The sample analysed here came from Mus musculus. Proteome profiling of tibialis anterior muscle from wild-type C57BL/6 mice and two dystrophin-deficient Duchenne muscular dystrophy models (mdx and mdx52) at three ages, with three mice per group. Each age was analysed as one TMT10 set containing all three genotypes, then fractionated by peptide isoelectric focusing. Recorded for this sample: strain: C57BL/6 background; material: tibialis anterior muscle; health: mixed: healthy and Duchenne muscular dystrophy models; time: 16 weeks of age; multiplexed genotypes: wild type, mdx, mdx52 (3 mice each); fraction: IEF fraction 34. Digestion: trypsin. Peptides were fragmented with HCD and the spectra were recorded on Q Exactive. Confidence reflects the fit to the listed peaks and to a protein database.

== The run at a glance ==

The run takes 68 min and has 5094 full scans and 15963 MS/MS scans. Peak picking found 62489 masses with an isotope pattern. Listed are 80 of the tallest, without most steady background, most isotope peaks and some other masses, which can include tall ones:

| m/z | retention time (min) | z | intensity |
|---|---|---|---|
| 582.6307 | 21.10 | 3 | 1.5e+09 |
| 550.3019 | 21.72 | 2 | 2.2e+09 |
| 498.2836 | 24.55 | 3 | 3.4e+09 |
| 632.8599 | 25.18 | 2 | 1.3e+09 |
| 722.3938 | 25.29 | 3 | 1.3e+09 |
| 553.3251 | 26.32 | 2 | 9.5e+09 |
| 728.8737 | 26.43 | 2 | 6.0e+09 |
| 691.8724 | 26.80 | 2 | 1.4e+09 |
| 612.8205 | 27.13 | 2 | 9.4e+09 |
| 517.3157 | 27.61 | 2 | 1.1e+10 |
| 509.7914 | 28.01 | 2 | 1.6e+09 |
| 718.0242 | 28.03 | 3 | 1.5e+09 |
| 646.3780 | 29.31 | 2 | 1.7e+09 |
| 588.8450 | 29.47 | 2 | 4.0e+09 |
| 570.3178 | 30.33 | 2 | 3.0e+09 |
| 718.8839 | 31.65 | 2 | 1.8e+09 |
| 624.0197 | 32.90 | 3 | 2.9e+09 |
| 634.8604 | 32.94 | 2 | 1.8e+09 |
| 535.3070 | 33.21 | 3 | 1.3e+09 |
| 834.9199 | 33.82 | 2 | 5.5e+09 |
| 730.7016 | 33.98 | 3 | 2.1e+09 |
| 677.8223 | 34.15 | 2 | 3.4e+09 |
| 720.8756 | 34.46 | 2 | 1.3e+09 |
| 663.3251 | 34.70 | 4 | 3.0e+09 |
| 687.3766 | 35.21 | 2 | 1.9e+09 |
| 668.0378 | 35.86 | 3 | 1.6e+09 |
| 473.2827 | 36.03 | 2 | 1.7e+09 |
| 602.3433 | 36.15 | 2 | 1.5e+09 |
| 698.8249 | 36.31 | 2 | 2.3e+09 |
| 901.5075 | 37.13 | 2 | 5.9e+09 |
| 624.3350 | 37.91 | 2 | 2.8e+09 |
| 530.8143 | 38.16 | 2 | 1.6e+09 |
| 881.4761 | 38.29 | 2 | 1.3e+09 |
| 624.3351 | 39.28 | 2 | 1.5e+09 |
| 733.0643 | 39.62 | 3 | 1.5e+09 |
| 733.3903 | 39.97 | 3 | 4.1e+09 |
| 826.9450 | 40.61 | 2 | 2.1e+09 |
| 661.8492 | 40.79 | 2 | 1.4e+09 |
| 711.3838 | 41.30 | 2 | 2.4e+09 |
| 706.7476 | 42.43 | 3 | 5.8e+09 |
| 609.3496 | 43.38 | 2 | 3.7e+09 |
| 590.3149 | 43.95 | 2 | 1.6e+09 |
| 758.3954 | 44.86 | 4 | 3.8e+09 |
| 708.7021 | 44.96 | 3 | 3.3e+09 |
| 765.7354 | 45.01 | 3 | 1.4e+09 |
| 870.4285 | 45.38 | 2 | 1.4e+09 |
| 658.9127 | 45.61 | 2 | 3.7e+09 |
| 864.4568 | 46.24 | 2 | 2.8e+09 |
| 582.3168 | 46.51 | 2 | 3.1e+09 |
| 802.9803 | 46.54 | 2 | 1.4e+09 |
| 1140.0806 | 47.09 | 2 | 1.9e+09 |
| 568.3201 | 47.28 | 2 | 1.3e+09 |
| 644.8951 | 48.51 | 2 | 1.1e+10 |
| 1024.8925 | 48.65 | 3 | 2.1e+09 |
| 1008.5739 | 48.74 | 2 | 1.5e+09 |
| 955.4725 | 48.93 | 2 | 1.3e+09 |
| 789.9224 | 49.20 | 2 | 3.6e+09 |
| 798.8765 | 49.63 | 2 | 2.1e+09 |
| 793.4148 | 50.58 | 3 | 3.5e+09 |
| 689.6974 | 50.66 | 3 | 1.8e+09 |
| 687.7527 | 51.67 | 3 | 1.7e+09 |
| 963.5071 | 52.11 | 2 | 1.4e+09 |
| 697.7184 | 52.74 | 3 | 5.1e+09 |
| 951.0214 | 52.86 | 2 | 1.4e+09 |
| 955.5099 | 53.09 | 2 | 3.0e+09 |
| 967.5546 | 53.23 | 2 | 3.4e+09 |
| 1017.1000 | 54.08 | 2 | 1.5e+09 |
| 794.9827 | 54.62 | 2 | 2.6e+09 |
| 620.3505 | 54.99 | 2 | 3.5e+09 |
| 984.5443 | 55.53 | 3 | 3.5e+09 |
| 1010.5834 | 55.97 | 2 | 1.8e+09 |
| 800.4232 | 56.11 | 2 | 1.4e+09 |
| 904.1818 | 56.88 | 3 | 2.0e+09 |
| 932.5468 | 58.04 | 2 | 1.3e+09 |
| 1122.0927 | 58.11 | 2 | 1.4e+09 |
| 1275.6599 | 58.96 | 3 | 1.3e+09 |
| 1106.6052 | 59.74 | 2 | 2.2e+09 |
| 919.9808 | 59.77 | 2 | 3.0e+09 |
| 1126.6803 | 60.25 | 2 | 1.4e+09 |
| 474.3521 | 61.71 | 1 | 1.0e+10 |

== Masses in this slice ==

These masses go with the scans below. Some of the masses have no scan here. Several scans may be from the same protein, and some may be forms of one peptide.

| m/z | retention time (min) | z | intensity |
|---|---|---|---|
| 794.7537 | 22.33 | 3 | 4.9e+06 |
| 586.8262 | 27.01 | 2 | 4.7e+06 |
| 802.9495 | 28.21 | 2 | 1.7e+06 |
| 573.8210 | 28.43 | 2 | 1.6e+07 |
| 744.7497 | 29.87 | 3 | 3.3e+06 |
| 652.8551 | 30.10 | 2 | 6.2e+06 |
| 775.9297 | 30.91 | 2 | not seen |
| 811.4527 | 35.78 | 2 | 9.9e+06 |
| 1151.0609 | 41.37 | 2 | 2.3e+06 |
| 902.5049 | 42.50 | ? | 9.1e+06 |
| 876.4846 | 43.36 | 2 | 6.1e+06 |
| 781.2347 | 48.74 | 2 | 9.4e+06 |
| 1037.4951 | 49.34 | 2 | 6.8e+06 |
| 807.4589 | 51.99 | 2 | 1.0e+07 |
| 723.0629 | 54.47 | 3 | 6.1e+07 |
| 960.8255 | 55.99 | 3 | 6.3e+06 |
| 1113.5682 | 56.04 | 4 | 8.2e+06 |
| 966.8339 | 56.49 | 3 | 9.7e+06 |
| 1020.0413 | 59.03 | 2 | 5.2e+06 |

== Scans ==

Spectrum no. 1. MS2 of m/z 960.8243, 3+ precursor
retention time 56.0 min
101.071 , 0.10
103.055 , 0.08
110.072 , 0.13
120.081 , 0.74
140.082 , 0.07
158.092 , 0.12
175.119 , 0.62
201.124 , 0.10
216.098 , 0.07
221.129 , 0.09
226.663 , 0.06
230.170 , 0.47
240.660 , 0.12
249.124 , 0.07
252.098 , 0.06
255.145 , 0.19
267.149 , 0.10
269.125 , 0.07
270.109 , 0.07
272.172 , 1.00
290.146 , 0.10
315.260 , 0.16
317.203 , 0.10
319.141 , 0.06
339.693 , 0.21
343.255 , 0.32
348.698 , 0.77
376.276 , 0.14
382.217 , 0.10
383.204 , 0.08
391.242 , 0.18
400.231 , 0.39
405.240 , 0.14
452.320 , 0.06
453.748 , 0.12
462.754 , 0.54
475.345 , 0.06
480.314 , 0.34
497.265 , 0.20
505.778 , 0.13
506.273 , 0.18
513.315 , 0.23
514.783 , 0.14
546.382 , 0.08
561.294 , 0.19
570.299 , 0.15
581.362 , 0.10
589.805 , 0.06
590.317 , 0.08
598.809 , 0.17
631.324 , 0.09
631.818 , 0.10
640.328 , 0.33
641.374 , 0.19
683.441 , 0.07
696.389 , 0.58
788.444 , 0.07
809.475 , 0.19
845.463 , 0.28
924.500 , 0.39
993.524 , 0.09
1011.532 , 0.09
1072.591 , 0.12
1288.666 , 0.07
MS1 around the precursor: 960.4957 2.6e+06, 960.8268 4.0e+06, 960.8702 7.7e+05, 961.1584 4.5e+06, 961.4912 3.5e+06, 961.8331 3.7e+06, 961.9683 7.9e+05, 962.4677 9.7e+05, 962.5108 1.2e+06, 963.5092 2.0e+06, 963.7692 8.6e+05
Ions assigned: 175.119 is y1, 272.172 is y2, 400.231 is y3, 513.315 is y4, 641.374 is y5, 788.444 is y6, 845.463 is y7, 1072.591 is y9, 1288.666 is y11, 343.255 is b1, 480.314 is b2, 240.660 is b2^2, 581.362 is b3, 696.389 is b4, 348.698 is b4^2, 809.475 is b5, 405.240 is b5^2, 924.500 is b6, 462.754 is b6^2, 1011.532 is b7, 506.273 is b7^2, 570.299 is b8^2, 598.809 is b9^2, 158.092 is y1-17, 255.145 is y2-17, 382.217 is y3-18, 383.204 is y3-17, 339.693 is b4-18^2, 453.748 is b6-18^2, 993.524 is b7-18, 497.265 is b7-18^2, 561.294 is b8-18^2, 589.805 is b9-18^2, 640.328 is b10-18^2, 315.260 is a1, 452.320 is a2, 216.098 is int SQ, 221.129 is int TF-28, 249.124 is int TF, 319.141 is int NGF, 101.071 is imm Q, 110.072 is imm H, 120.081 is imm F, 230.170 is tag ion
Best candidate: [TMT6plex]-IHTDIDSQGTFFTDLNGFQIQPR with an M+1 precursor (99%)
Protein: Alpha-mannosidase 2x (Man2a2, Q8BRK9)

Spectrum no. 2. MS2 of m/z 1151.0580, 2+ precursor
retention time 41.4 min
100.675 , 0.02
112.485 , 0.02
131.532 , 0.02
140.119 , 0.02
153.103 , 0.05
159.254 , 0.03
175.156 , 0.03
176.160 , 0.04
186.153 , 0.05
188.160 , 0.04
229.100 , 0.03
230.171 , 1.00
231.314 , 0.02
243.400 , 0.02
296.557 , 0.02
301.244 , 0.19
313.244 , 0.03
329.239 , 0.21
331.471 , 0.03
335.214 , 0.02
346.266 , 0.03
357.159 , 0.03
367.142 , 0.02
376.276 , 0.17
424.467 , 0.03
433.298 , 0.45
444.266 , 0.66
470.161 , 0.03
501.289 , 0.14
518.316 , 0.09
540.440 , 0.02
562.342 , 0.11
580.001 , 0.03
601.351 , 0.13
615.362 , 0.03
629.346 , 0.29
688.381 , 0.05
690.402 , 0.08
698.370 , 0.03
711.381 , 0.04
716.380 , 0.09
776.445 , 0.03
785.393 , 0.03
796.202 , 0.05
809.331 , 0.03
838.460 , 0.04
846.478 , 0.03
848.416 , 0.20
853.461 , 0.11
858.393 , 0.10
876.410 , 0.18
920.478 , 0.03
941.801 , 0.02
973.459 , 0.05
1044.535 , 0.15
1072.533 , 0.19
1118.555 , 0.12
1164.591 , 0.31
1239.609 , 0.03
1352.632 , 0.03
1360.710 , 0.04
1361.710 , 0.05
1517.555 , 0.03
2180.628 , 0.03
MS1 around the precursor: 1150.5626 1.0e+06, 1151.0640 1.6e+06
Ions assigned: 376.276 is y1, 433.298 is y2, 562.342 is y3, 690.402 is y4, 853.461 is y5, 329.239 is b1, 444.266 is b2, 501.289 is b3, 629.346 is b4, 716.380 is b5, 876.410 is b6, 973.459 is b7, 1072.533 is b8, 1164.591 is y8-64, 1360.710 is y10-64, 698.370 is b5-18, 858.393 is b6-18, 301.244 is a1, 601.351 is a4, 688.381 is a5, 848.416 is a6, 1044.535 is a8, 357.159 is int C[Carbamidomethyl]PV, 230.171 is tag ion, 1361.710 is y10-64 iso1
Best candidate: [TMT6plex]-VDGQSC[Carbamidomethyl]PVPM[Oxidation]MYQEGK[TMT6plex] with an M+1 precursor (60%); or [TMT6plex]-VDGQSC[Carbamidomethyl]PVPMM[Oxidation]YQEGK[TMT6plex] with an M+1 precursor (35%)
Too few site-determining ions to place the modification firmly.
Protein: Antithrombin-III (Serpinc1, P32261)

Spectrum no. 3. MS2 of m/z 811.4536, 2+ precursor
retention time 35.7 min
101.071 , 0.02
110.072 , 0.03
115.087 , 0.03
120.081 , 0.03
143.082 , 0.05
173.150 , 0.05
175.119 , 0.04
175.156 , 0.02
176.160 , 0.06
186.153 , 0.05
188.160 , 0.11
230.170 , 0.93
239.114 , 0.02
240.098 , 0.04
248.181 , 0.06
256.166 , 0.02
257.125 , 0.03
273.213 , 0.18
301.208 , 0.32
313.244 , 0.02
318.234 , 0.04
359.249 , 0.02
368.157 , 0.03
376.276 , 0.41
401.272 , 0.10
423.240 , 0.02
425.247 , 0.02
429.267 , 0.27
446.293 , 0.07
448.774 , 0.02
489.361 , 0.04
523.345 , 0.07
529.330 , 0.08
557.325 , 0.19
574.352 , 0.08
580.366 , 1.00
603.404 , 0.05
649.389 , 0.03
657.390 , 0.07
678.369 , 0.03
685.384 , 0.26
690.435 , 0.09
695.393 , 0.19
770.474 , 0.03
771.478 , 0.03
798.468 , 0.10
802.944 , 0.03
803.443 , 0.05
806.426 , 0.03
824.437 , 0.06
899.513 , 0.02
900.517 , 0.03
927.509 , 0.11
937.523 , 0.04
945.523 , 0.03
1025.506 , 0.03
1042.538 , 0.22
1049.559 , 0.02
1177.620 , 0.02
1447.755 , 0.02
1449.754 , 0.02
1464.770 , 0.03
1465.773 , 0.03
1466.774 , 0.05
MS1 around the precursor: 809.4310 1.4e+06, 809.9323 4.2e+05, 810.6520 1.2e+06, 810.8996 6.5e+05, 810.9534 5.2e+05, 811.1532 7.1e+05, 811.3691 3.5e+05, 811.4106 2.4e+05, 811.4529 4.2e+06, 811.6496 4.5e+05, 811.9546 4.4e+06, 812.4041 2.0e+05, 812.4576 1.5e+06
Ions assigned: 376.276 is y1, 523.345 is y2, 580.366 is y3, 695.393 is y4, 824.437 is y5, 937.523 is y6, 301.208 is b1, 429.267 is b2, 557.325 is b3, 685.384 is b4, 798.468 is b5, 927.509 is b6, 1042.538 is b7, 359.249 is y1-17, 678.369 is y4-17, 806.426 is y5-18, 1025.506 is b7-17, 273.213 is a1, 401.272 is a2, 529.330 is a3, 657.390 is a4, 770.474 is a5, 899.513 is a6, 802.944 is parent-17^2, 257.125 is int QQ, 101.071 is imm Q, 120.081 is imm F, 230.170 is tag ion, 771.478 is a5 iso1, 803.443 is parent-17^2 iso1, 900.517 is a6 iso1
Best candidate: [TMT6plex]-AQQQLEN[Deamidated]GFK[TMT6plex] (99%)
Protein: Cdc42-interacting protein 4 (Trip10, Q8CJ53)

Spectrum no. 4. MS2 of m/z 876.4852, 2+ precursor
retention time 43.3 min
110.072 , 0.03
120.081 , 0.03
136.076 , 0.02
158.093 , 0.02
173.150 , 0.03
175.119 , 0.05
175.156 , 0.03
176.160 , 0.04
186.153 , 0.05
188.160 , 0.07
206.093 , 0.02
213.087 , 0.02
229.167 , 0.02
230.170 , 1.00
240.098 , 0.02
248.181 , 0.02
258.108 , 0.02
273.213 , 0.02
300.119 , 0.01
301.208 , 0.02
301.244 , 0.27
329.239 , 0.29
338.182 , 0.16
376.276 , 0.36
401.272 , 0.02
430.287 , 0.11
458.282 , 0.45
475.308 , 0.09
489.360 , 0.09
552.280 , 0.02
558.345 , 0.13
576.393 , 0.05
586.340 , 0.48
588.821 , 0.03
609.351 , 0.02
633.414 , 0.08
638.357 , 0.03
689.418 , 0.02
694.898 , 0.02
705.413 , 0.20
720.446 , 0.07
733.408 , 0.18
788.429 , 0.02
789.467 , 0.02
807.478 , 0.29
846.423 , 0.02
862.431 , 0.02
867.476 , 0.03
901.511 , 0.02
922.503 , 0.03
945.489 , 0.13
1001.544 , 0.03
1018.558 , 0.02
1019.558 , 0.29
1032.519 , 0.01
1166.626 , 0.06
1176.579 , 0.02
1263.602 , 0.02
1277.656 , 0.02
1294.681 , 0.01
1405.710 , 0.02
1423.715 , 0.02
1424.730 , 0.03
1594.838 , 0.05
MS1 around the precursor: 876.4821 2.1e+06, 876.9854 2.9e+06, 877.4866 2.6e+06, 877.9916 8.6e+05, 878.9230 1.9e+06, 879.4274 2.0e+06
Ions assigned: 376.276 is y1, 489.360 is y2, 576.393 is y3, 633.414 is y4, 720.446 is y5, 807.478 is y6, 922.503 is y7, 1019.558 is y8, 1166.626 is y9, 1294.681 is y10, 1423.715 is y11, 329.239 is b1, 458.282 is b2, 586.340 is b3, 733.408 is b4, 945.489 is b6, 1032.519 is b7, 1176.579 is b9, 1263.602 is b10, 789.467 is y6-18, 1001.544 is y8-18, 1277.656 is y10-17, 1405.710 is y11-18, 301.244 is a1, 430.287 is a2, 558.345 is a3, 705.413 is a4, 867.476 is parent-18^2, 213.087 is int PD, 240.098 is int EQ-18, 258.108 is int EQ, 300.119 is int PDS, 120.081 is imm F, 230.170 is tag ion, 1424.730 is y11 iso1
Best candidate: [TMT6plex]-VEQFPDSSGSLK[TMT6plex] (99%)
Protein: Alpha-protein kinase 3 (Alpk3, Q924C5)

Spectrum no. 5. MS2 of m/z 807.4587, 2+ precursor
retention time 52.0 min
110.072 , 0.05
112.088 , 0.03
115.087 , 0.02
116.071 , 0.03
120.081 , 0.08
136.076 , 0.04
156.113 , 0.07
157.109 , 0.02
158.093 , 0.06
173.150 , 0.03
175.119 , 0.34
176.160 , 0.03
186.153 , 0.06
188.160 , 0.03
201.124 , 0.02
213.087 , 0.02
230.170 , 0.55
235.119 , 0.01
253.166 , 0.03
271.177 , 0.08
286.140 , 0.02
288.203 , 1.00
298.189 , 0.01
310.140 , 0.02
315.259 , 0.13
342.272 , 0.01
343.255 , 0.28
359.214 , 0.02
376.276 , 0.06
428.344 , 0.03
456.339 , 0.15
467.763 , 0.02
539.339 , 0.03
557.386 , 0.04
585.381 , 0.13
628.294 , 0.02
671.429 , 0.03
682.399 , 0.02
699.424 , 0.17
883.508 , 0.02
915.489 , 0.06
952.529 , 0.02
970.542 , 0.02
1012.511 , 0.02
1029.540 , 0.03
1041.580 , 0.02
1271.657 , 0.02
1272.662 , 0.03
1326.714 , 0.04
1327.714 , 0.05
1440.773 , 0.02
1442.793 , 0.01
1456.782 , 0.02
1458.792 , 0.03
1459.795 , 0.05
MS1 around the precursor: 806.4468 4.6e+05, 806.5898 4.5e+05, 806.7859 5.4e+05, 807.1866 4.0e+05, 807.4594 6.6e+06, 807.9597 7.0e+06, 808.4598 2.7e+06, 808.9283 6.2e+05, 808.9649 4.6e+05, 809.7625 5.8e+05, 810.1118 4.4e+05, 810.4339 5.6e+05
Ions assigned: 175.119 is y1, 288.203 is y2, 915.489 is y9, 1029.540 is y10, 1271.657 is y12, 343.255 is b1, 456.339 is b2, 585.381 is b3, 699.424 is b4, 883.508 is b6, 970.542 is b7, 1041.580 is b8, 1326.714 is b11, 157.109 is y1-18, 158.093 is y1-17, 271.177 is y2-17, 1012.511 is y10-17, 682.399 is b4-17, 952.529 is b7-18, 315.259 is a1, 428.344 is a2, 557.386 is a3, 671.429 is a4, 286.140 is int LGD, 112.088 is imm R-17, 230.170 is tag ion, 1272.662 is y12 iso1, 1327.714 is b11 iso1
Best candidate: [TMT6plex]-LLENPSSALGDIR (99%)
Protein: Cartilage intermediate layer protein 2 (Cilp2, D3Z7H8)

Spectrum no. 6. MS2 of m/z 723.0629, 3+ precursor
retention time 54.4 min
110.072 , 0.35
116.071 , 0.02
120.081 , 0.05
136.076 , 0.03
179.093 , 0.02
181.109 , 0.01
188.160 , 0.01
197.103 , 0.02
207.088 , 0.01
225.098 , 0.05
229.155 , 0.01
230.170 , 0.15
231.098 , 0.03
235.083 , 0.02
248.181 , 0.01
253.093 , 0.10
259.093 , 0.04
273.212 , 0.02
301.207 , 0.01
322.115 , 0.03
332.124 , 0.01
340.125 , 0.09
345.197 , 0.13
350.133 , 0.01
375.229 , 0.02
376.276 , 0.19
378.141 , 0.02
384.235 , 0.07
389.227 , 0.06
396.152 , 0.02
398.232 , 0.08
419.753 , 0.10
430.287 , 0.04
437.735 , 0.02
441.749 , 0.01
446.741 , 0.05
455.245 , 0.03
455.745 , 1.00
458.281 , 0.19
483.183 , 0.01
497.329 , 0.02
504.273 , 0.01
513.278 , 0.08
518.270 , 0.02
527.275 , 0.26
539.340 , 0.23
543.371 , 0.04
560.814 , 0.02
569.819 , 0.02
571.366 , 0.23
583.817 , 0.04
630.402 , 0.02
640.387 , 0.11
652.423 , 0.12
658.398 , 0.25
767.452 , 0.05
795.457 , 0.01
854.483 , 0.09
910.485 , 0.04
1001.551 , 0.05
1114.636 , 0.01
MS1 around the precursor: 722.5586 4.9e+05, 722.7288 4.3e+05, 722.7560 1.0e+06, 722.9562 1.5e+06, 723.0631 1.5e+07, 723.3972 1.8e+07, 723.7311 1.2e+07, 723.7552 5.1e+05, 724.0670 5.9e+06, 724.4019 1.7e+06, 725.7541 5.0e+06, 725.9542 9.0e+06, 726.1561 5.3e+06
Ions assigned: 376.276 is y1, 539.340 is y2, 652.423 is y3, 767.452 is y4, 854.483 is y5, 1001.551 is y6, 1114.636 is y7, 345.197 is b1, 458.281 is b2, 571.366 is b3, 658.398 is b4, 795.457 is b5, 398.232 is b5^2, 910.485 is b6, 455.745 is b6^2, 527.275 is b7^2, 583.817 is b8^2, 640.387 is b4-18, 389.227 is b5-18^2, 446.741 is b6-18^2, 518.270 is b7-18^2, 430.287 is a2, 543.371 is a3, 630.402 is a4, 197.103 is int SH-28, 207.088 is int SH-18, 225.098 is int SH, 231.098 is int DE[Methyl]-28, 253.093 is int HD, 259.093 is int DE[Methyl], 322.115 is int SHD-18, 332.124 is int FSD-18, 340.125 is int SHD, 350.133 is int FSD, 378.141 is int HDE[Methyl]-18, 396.152 is int HDE[Methyl], 483.183 is int SHDE[Methyl], 110.072 is imm H, 120.081 is imm F, 136.076 is imm Y, 230.170 is tag ion
Best candidate: [TMT6plex]-DLISHDE[Methyl]LFSDIYK[TMT6plex] (90%)
Protein: Translationally-controlled tumor protein (Tpt1, P63028)

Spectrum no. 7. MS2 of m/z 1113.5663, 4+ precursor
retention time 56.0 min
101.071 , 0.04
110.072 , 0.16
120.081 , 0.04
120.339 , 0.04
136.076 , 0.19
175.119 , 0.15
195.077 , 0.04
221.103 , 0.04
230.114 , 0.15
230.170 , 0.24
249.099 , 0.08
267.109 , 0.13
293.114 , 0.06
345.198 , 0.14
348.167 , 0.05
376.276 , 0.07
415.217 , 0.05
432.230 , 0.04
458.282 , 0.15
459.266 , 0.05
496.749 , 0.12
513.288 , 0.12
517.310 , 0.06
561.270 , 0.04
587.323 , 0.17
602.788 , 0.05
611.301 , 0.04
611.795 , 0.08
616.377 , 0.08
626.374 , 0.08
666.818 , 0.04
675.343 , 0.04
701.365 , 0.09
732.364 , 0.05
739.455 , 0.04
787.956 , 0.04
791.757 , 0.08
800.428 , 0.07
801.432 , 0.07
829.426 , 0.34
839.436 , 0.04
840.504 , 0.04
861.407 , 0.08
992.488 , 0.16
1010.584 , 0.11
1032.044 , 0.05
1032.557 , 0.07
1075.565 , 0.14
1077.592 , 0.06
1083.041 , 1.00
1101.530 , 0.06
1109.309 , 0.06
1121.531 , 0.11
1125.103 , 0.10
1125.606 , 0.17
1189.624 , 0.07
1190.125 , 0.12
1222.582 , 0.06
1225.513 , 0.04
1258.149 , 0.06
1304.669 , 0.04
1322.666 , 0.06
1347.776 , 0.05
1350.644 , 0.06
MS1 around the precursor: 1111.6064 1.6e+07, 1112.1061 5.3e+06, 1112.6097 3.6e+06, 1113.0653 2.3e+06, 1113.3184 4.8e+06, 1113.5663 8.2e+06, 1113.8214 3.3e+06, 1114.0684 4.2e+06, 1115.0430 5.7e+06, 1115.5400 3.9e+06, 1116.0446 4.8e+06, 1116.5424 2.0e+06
Ions assigned: 175.119 is y1, 517.310 is y4, 616.377 is y5, 1347.776 is y10, 787.956 is y12^2, 1032.044 is y17^2, 1075.565 is y18^2, 1125.103 is y19^2, 1189.624 is y20^2, 1258.149 is y21^2, 1322.666 is y22^2, 345.198 is b1, 458.282 is b2, 587.323 is b3, 701.365 is b4, 829.426 is b5, 992.488 is b6, 1121.531 is b7, 1222.582 is b8, 1350.644 is b9, 801.432 is a5, 101.071 is imm Q, 110.072 is imm H, 136.076 is imm Y, 230.170 is tag ion, 1125.606 is y19^2 iso1, 1190.125 is y20^2 iso1
Best candidate: [TMT6plex]-DIENQYETQITQIEHEVSSSGQEVQSSAK[TMT6plex]EVTQLR with an M+2 precursor (50%); or [TMT6plex]-DIENQYETQITQ[Deamidated]IEHEVSSSGQEVQSSAK[TMT6plex]EVTQLR with an M+1 precursor (45%)
Either deamidation, or the instrument picked a heavier isotope.
Protein: Keratin, type I cytoskeletal 9 (KRT9, P35527, Homo sapiens) (or a close relative), a common contaminant

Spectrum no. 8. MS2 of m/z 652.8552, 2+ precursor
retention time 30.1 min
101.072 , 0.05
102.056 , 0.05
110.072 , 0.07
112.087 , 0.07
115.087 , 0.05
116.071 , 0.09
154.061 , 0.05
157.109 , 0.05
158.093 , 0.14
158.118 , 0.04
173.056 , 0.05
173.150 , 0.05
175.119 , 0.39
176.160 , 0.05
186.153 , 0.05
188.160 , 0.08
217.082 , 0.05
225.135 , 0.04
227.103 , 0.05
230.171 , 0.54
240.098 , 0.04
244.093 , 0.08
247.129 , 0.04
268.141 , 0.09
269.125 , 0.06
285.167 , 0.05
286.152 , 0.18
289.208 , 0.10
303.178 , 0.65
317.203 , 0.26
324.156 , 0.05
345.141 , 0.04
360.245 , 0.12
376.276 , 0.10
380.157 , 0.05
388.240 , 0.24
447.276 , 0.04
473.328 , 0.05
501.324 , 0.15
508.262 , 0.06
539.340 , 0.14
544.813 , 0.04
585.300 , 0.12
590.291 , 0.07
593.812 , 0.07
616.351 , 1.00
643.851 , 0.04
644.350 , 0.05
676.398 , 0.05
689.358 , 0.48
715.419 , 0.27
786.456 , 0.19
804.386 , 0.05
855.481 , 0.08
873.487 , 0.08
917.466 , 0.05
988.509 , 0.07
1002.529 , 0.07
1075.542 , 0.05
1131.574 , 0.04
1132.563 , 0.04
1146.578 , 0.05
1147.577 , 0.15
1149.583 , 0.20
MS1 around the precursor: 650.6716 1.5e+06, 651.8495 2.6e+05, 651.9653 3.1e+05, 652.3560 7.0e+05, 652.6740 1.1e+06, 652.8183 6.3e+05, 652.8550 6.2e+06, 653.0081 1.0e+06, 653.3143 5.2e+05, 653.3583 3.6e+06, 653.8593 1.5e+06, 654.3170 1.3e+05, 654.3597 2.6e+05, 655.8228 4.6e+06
Ions assigned: 175.119 is y1, 303.178 is y2, 590.291 is y5, 689.358 is y6, 804.386 is y7, 917.466 is y8, 988.509 is y9, 317.203 is b1, 388.240 is b2, 501.324 is b3, 616.351 is b4, 715.419 is b5, 786.456 is b6, 873.487 is b7, 1002.529 is b8, 157.109 is y1-18, 158.093 is y1-17, 285.167 is y2-18, 286.152 is y2-17, 855.481 is b7-18, 289.208 is a1, 360.245 is a2, 473.328 is a3, 643.851 is parent-18^2, 217.082 is int SE, 345.141 is int SEQ, 101.072 is imm Q, 102.056 is imm E, 112.087 is imm R-17, 230.171 is tag ion, 644.350 is parent-18^2 iso1
Best candidate: [TMT6plex]-SALDVASEQR (99%)
Protein: Myotubularin-related protein 5 (Sbf1, Q6ZPE2)

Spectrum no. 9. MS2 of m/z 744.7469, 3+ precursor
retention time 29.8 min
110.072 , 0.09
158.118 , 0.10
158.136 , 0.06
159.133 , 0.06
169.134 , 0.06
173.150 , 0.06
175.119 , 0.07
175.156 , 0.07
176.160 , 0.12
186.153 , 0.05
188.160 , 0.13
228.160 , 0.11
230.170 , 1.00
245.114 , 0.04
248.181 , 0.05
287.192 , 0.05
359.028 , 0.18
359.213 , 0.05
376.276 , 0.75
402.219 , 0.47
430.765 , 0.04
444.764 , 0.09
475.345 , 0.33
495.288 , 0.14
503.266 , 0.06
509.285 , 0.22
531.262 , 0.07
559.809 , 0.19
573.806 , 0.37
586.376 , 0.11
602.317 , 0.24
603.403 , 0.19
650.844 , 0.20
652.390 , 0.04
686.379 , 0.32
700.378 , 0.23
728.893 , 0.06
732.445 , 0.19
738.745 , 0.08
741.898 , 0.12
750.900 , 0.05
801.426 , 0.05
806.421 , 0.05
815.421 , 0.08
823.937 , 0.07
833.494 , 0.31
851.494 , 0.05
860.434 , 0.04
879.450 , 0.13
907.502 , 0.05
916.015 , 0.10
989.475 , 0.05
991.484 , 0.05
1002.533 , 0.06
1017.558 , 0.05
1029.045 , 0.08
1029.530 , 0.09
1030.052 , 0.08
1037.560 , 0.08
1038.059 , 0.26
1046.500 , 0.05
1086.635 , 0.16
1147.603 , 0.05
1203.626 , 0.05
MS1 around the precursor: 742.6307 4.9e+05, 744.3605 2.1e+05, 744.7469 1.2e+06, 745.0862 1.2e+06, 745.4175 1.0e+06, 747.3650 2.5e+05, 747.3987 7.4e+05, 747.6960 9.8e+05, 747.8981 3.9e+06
Ions assigned: 376.276 is y1, 475.345 is y2, 603.403 is y3, 732.445 is y4, 833.494 is y5, 1086.635 is y8, 851.494 is y11^2, 916.015 is y12^2, 287.192 is b1, 402.219 is b2, 531.262 is b3, 444.764 is b4^2, 1017.558 is b5, 509.285 is b5^2, 573.806 is b6^2, 1203.626 is b7, 602.317 is b7^2, 650.844 is b8^2, 700.378 is b9^2, 750.900 is b10^2, 815.421 is b11^2, 879.450 is b12^2, 586.376 is y3-17, 907.502 is y12-17^2, 741.898 is b10-18^2, 806.421 is b11-18^2, 503.266 is a3, 738.745 is parent-18^3, 230.170 is tag ion
Best candidate: [TMT6plex]-GDEK[TMT6plex]EEGPVTEQVK[TMT6plex] (99%)
Protein: Ataxin-2-like protein (Atxn2l, Q7TQH0)

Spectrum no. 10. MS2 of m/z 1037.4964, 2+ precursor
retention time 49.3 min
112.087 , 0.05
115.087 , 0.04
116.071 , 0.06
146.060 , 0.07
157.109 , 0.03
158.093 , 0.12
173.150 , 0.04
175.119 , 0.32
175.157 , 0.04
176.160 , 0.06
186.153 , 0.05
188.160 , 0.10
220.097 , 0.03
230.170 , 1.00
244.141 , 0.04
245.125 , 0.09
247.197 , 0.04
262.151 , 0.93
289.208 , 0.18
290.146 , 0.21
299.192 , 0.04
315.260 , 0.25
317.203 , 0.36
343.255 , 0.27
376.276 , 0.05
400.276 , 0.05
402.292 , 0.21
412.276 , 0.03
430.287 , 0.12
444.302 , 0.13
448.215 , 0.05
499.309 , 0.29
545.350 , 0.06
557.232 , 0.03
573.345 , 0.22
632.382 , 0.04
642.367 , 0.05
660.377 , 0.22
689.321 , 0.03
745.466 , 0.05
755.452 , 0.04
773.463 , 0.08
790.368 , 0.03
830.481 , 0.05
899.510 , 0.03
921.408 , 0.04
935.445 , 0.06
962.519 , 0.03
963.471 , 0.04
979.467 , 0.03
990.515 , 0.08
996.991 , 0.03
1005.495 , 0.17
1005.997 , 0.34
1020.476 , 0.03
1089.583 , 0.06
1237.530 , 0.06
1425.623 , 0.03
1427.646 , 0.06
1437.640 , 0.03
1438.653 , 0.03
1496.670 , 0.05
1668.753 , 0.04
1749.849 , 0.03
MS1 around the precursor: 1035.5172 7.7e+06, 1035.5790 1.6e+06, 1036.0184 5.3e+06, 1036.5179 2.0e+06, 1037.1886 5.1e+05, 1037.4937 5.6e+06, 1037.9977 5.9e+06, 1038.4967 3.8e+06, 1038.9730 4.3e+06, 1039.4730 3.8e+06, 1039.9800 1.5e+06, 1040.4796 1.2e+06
Ions assigned: 175.119 is y1, 262.151 is y2, 448.215 is y4, 343.255 is b1, 444.302 is b2, 573.345 is b3, 660.377 is b4, 773.463 is b5, 830.481 is b6, 990.515 is b7, 1089.583 is b8, 157.109 is y1-18, 158.093 is y1-17, 244.141 is y2-18, 245.125 is y2-17, 921.408 is y9-64, 1020.476 is y10-64, 1237.530 is y12-64, 1437.640 is y14-64, 642.367 is b4-18, 755.452 is b5-18, 315.260 is a1, 545.350 is a3, 632.382 is a4, 745.466 is a5, 962.519 is a7, 1005.495 is parent-64^2, 112.087 is imm R-17, 230.170 is tag ion, 1005.997 is parent-64^2 iso1, 1438.653 is y14-64 iso1
Best candidate: [TMT6plex]-ITESIGC[Carbamidomethyl]VM[Oxidation]TGMTADSR (65%); or [TMT6plex]-ITESIGC[Carbamidomethyl]VMTGM[Oxidation]TADSR (35%)
Too few site-determining ions to place the modification firmly.
Protein: Proteasome subunit alpha type-6 (Psma6, Q9QUM9)

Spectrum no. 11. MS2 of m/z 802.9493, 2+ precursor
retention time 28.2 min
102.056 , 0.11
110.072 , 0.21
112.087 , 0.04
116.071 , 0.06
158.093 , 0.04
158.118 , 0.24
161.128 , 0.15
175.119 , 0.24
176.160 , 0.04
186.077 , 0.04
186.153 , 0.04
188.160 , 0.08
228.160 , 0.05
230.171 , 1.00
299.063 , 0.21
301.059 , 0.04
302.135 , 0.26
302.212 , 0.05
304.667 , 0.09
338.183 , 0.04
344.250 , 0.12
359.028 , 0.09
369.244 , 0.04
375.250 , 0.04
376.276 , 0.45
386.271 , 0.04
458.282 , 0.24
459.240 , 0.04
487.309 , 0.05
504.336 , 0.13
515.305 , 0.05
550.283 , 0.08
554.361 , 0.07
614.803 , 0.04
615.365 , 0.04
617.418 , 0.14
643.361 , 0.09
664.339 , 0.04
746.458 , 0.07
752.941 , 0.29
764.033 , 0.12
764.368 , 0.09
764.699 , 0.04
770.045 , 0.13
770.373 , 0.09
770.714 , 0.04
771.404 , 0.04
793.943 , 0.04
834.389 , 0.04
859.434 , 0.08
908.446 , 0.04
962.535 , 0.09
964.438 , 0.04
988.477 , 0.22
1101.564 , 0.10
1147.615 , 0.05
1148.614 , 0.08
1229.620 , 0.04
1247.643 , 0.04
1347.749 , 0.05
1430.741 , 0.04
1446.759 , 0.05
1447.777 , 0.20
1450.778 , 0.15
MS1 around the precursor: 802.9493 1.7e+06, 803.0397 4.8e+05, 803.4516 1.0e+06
Ions assigned: 376.276 is y1, 504.336 is y2, 617.418 is y3, 746.458 is y4, 962.535 is y6, 1147.615 is y8, 458.282 is b1, 515.305 is b2, 643.361 is b3, 859.434 is b5, 988.477 is b6, 1101.564 is b7, 1229.620 is b8, 487.309 is a2, 615.365 is a3, 793.943 is parent-18^2, 102.056 is imm E, 230.171 is tag ion
Best candidate: [TMT6plex]-K[Succinyl]GQSEEIQK[TMT6plex] (90%)
Protein: Large ribosomal subunit protein eL24 (Rpl24, Q8BP67)

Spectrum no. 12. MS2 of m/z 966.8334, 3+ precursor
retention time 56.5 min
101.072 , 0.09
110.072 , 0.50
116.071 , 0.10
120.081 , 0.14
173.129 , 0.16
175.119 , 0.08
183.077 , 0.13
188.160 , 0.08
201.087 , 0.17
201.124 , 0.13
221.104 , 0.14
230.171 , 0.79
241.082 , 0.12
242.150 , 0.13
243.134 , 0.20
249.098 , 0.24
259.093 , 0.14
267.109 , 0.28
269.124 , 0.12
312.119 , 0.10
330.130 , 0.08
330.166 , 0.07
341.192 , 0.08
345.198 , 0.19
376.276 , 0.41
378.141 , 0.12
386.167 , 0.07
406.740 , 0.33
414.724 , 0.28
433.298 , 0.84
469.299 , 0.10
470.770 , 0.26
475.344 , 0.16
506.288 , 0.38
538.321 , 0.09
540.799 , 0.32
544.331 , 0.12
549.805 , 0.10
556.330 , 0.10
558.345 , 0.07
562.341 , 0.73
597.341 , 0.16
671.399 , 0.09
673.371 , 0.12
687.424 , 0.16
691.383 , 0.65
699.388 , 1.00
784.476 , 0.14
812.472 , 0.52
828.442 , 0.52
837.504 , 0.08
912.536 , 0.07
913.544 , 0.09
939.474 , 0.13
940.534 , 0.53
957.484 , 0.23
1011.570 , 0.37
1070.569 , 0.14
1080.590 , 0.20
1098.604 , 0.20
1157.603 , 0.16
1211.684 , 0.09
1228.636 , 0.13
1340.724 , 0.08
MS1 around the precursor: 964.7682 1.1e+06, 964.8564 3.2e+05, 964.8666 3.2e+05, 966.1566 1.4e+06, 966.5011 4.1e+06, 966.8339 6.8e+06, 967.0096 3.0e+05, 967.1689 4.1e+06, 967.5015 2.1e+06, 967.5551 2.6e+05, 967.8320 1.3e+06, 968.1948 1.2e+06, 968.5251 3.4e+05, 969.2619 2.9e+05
Ions assigned: 376.276 is y1, 433.298 is y2, 562.341 is y3, 691.383 is y4, 828.442 is y5, 414.724 is y5^2, 957.484 is y6, 1070.569 is y7, 1157.603 is y8, 1228.636 is y9, 544.331 is y3-18, 673.371 is y4-18, 939.474 is y6-18, 312.119 is int EEA-18, 330.130 is int EEA, 330.166 is int SLE, 101.072 is imm Q, 110.072 is imm H, 230.171 is tag ion
Best candidate: [TMT6plex]-K[Succinyl]LELQSALEEAEASLEHEEGK[TMT6plex] (40%)
Protein: Myosin-7 (Myh7, Q91Z83) (or a close relative), if the peptide is right

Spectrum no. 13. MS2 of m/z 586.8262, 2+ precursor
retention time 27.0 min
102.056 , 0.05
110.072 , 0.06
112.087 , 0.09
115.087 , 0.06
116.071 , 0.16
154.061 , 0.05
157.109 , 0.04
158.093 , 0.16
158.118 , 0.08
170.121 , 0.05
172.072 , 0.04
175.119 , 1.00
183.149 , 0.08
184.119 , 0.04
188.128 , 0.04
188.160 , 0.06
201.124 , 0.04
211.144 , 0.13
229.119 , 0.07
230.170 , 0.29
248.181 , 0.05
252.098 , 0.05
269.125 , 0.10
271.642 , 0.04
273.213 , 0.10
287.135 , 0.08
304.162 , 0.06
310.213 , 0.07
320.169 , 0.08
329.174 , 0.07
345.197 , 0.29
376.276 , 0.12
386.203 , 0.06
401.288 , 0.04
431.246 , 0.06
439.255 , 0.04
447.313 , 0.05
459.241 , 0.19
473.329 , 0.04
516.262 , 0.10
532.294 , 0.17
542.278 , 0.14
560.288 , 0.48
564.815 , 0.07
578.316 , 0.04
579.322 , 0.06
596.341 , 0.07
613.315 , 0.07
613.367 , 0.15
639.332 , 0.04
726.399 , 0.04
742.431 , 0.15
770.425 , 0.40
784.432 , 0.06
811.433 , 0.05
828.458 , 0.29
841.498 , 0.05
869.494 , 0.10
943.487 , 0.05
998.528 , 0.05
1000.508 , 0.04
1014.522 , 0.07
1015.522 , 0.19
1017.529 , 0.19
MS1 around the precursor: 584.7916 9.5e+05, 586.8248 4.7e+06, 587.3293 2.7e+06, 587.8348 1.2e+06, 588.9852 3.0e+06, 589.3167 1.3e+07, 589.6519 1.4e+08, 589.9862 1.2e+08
Ions assigned: 175.119 is y1, 304.162 is y2, 613.367 is y5, 828.458 is y7, 345.197 is b1, 459.241 is b2, 560.288 is b3, 770.425 is b5, 869.494 is b6, 998.528 is b7, 157.109 is y1-18, 158.093 is y1-17, 287.135 is y2-17, 386.203 is y3-17, 596.341 is y5-17, 811.433 is y7-17, 542.278 is b3-18, 639.332 is b4-18, 431.246 is a2, 532.294 is a3, 742.431 is a5, 841.498 is a6, 578.316 is parent-17^2, 183.149 is int PL-28, 201.124 is int VE-28, 211.144 is int PL, 229.119 is int VE, 310.213 is int PLV, 439.255 is int PLVE, 102.056 is imm E, 112.087 is imm R-17, 230.170 is tag ion
Best candidate: [TMT6plex]-DNTPLVER (99%)
Protein: Signal recognition particle subunit SRP68 (Srp68, Q8BMA6)

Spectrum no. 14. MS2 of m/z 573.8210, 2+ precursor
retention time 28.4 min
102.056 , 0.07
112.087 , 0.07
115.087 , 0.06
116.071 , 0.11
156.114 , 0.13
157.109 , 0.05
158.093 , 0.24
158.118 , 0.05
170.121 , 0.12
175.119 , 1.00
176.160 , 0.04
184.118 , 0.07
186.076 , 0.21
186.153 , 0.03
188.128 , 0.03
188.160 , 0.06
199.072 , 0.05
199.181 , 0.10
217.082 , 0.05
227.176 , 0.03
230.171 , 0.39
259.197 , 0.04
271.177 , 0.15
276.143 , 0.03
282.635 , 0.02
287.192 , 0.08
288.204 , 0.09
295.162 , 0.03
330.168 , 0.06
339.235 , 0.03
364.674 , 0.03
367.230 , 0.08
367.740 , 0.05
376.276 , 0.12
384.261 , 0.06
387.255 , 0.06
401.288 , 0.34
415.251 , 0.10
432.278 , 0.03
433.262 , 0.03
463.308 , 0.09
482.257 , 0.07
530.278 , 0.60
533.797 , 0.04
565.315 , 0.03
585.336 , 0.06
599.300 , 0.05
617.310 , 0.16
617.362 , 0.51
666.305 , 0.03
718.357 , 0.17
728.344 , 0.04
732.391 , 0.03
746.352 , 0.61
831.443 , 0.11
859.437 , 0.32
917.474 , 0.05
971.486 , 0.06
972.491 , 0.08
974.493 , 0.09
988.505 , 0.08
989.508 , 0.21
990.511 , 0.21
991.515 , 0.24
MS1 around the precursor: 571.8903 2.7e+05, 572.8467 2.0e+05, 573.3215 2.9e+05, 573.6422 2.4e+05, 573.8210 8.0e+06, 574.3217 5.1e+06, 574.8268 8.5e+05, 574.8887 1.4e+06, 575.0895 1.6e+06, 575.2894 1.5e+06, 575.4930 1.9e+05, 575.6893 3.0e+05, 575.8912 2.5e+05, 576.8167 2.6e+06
Ions assigned: 175.119 is y1, 288.204 is y2, 401.288 is y3, 617.362 is y5, 732.391 is y6, 287.192 is b1, 415.251 is b2, 530.278 is b3, 617.310 is b4, 746.352 is b5, 859.437 is b6, 157.109 is y1-18, 158.093 is y1-17, 271.177 is y2-17, 384.261 is y3-17, 599.300 is b4-18, 728.344 is b5-18, 259.197 is a1, 387.255 is a2, 718.357 is a5, 831.443 is a6, 199.072 is int SE-18, 199.181 is int LL-28, 217.082 is int SE, 227.176 is int LL, 330.168 is int SEL, 102.056 is imm E, 112.087 is imm R-17, 230.171 is tag ion
Best candidate: [TMT6plex]-GQDSELLR (99%)
Protein: 1-phosphatidylinositol 4,5-bisphosphate phosphodiesterase delta-4 (Plcd4, Q8K3R3)

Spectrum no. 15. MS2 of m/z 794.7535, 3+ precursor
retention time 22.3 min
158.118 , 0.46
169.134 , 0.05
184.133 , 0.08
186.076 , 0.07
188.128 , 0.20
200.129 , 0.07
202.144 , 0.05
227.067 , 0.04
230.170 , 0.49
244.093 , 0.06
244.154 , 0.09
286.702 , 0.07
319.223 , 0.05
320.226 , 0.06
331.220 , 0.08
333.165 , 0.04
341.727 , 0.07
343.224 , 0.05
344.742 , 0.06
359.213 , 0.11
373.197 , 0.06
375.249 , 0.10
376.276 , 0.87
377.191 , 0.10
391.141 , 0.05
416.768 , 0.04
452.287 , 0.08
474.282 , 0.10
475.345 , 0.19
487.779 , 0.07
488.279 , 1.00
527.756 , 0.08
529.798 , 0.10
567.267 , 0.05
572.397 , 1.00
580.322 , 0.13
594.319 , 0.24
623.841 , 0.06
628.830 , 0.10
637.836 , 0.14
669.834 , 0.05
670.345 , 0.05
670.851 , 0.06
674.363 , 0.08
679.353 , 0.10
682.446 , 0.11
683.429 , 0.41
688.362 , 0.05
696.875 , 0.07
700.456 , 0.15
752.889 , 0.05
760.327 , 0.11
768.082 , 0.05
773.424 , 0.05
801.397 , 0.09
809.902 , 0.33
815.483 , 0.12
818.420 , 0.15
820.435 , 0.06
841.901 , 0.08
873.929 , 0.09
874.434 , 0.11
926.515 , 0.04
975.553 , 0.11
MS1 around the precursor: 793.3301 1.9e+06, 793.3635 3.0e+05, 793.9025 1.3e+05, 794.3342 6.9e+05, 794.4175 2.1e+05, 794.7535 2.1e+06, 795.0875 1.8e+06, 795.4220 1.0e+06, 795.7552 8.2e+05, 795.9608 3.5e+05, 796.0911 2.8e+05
Ions assigned: 376.276 is y1, 475.345 is y2, 572.397 is y3, 286.702 is y3^2, 700.456 is y4, 815.483 is y5, 359.213 is b1, 975.553 is b5, 488.279 is b5^2, 669.834 is b8^2, 841.901 is b11^2, 682.446 is y4-18, 683.429 is y4-17, 926.515 is y6-17, 331.220 is a1, 773.424 is parent-64^3, 244.093 is int QD, 230.170 is tag ion
Best candidate: [TMT6plex]-EK[TMT6plex]GSDM[Oxidation]ESTQDQPVK[TMT6plex] (99%)
Protein: Glycylpeptide N-tetradecanoyltransferase 1 (Nmt1, O70310)

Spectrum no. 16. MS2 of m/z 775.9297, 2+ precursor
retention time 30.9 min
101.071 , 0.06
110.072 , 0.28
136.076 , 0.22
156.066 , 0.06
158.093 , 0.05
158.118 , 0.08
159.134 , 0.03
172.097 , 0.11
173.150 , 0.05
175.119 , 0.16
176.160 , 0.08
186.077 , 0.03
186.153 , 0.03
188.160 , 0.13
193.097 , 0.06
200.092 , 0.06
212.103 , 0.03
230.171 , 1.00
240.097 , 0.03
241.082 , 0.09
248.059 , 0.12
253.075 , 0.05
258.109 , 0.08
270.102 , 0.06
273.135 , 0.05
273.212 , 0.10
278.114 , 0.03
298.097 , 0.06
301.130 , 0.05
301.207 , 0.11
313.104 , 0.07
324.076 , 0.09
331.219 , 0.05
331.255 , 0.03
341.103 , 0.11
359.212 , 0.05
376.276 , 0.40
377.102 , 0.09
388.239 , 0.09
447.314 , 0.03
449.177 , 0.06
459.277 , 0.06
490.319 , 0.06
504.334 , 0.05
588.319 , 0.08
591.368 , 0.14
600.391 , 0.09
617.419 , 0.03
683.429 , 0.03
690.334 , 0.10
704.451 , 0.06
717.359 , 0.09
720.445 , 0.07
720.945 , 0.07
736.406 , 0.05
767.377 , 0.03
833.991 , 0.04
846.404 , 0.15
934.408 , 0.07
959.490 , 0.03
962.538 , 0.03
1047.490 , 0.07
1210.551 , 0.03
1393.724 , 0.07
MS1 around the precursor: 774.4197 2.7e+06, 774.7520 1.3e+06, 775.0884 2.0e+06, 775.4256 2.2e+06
Ions assigned: nothing assigned
Best candidate: no peptide assigned

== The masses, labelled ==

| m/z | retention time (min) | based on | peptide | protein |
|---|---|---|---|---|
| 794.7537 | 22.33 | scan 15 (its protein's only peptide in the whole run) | [TMT6plex]-EK[TMT6plex]GSDM[Oxidation]ESTQDQPVK[TMT6plex] | Nmt1 (rests on one peptide) |
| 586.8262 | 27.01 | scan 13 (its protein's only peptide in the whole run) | [TMT6plex]-DNTPLVER | Srp68 (rests on one peptide) |
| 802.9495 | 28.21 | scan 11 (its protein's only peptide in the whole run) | [TMT6plex]-K[Succinyl]GQSEEIQK[TMT6plex] | Rpl24 (rests on one peptide) |
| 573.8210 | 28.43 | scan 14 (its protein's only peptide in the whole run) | [TMT6plex]-GQDSELLR | Plcd4 (rests on one peptide) |
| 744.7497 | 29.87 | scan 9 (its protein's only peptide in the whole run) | [TMT6plex]-GDEK[TMT6plex]EEGPVTEQVK[TMT6plex] | Atxn2l (rests on one peptide) |
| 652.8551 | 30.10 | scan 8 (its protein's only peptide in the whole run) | [TMT6plex]-SALDVASEQR | Sbf1 (rests on one peptide) |
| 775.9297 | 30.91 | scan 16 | unknown | - |
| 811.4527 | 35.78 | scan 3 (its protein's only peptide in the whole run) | [TMT6plex]-AQQQLEN[Deamidated]GFK[TMT6plex] | Trip10 (rests on one peptide) |
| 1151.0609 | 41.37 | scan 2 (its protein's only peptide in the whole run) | [TMT6plex]-VDGQSC[Carbamidomethyl]PVPM[Oxidation]MYQEGK[TMT6plex] with an M+1 precursor (site uncertain) | Serpinc1 (rests on one peptide) |
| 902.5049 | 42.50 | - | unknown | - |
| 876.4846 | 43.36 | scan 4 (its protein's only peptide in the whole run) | [TMT6plex]-VEQFPDSSGSLK[TMT6plex] | Alpk3 (rests on one peptide) |
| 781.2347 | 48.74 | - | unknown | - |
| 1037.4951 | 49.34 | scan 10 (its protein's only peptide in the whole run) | [TMT6plex]-ITESIGC[Carbamidomethyl]VM[Oxidation]TGMTADSR (site uncertain) | Psma6 (rests on one peptide) |
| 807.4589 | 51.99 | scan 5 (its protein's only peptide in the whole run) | [TMT6plex]-LLENPSSALGDIR | Cilp2 (rests on one peptide) |
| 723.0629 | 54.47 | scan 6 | [TMT6plex]-DLISHDE[Methyl]LFSDIYK[TMT6plex] | Tpt1 |
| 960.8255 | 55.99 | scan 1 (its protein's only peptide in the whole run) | [TMT6plex]-IHTDIDSQGTFFTDLNGFQIQPR with an M+1 precursor | Man2a2 (rests on one peptide) |
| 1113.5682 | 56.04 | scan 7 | [TMT6plex]-DIENQYETQITQIEHEVSSSGQEVQSSAK[TMT6plex]EVTQLR with an M+2 precursor (uncertain) | KRT9 of Homo sapiens (or a close relative), a contaminant |
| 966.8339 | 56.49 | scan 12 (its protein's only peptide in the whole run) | [TMT6plex]-K[Succinyl]LELQSALEEAEASLEHEEGK[TMT6plex] (only a guess) | Myh7 (or a close relative), if the peptide is right (rests on one peptide) |
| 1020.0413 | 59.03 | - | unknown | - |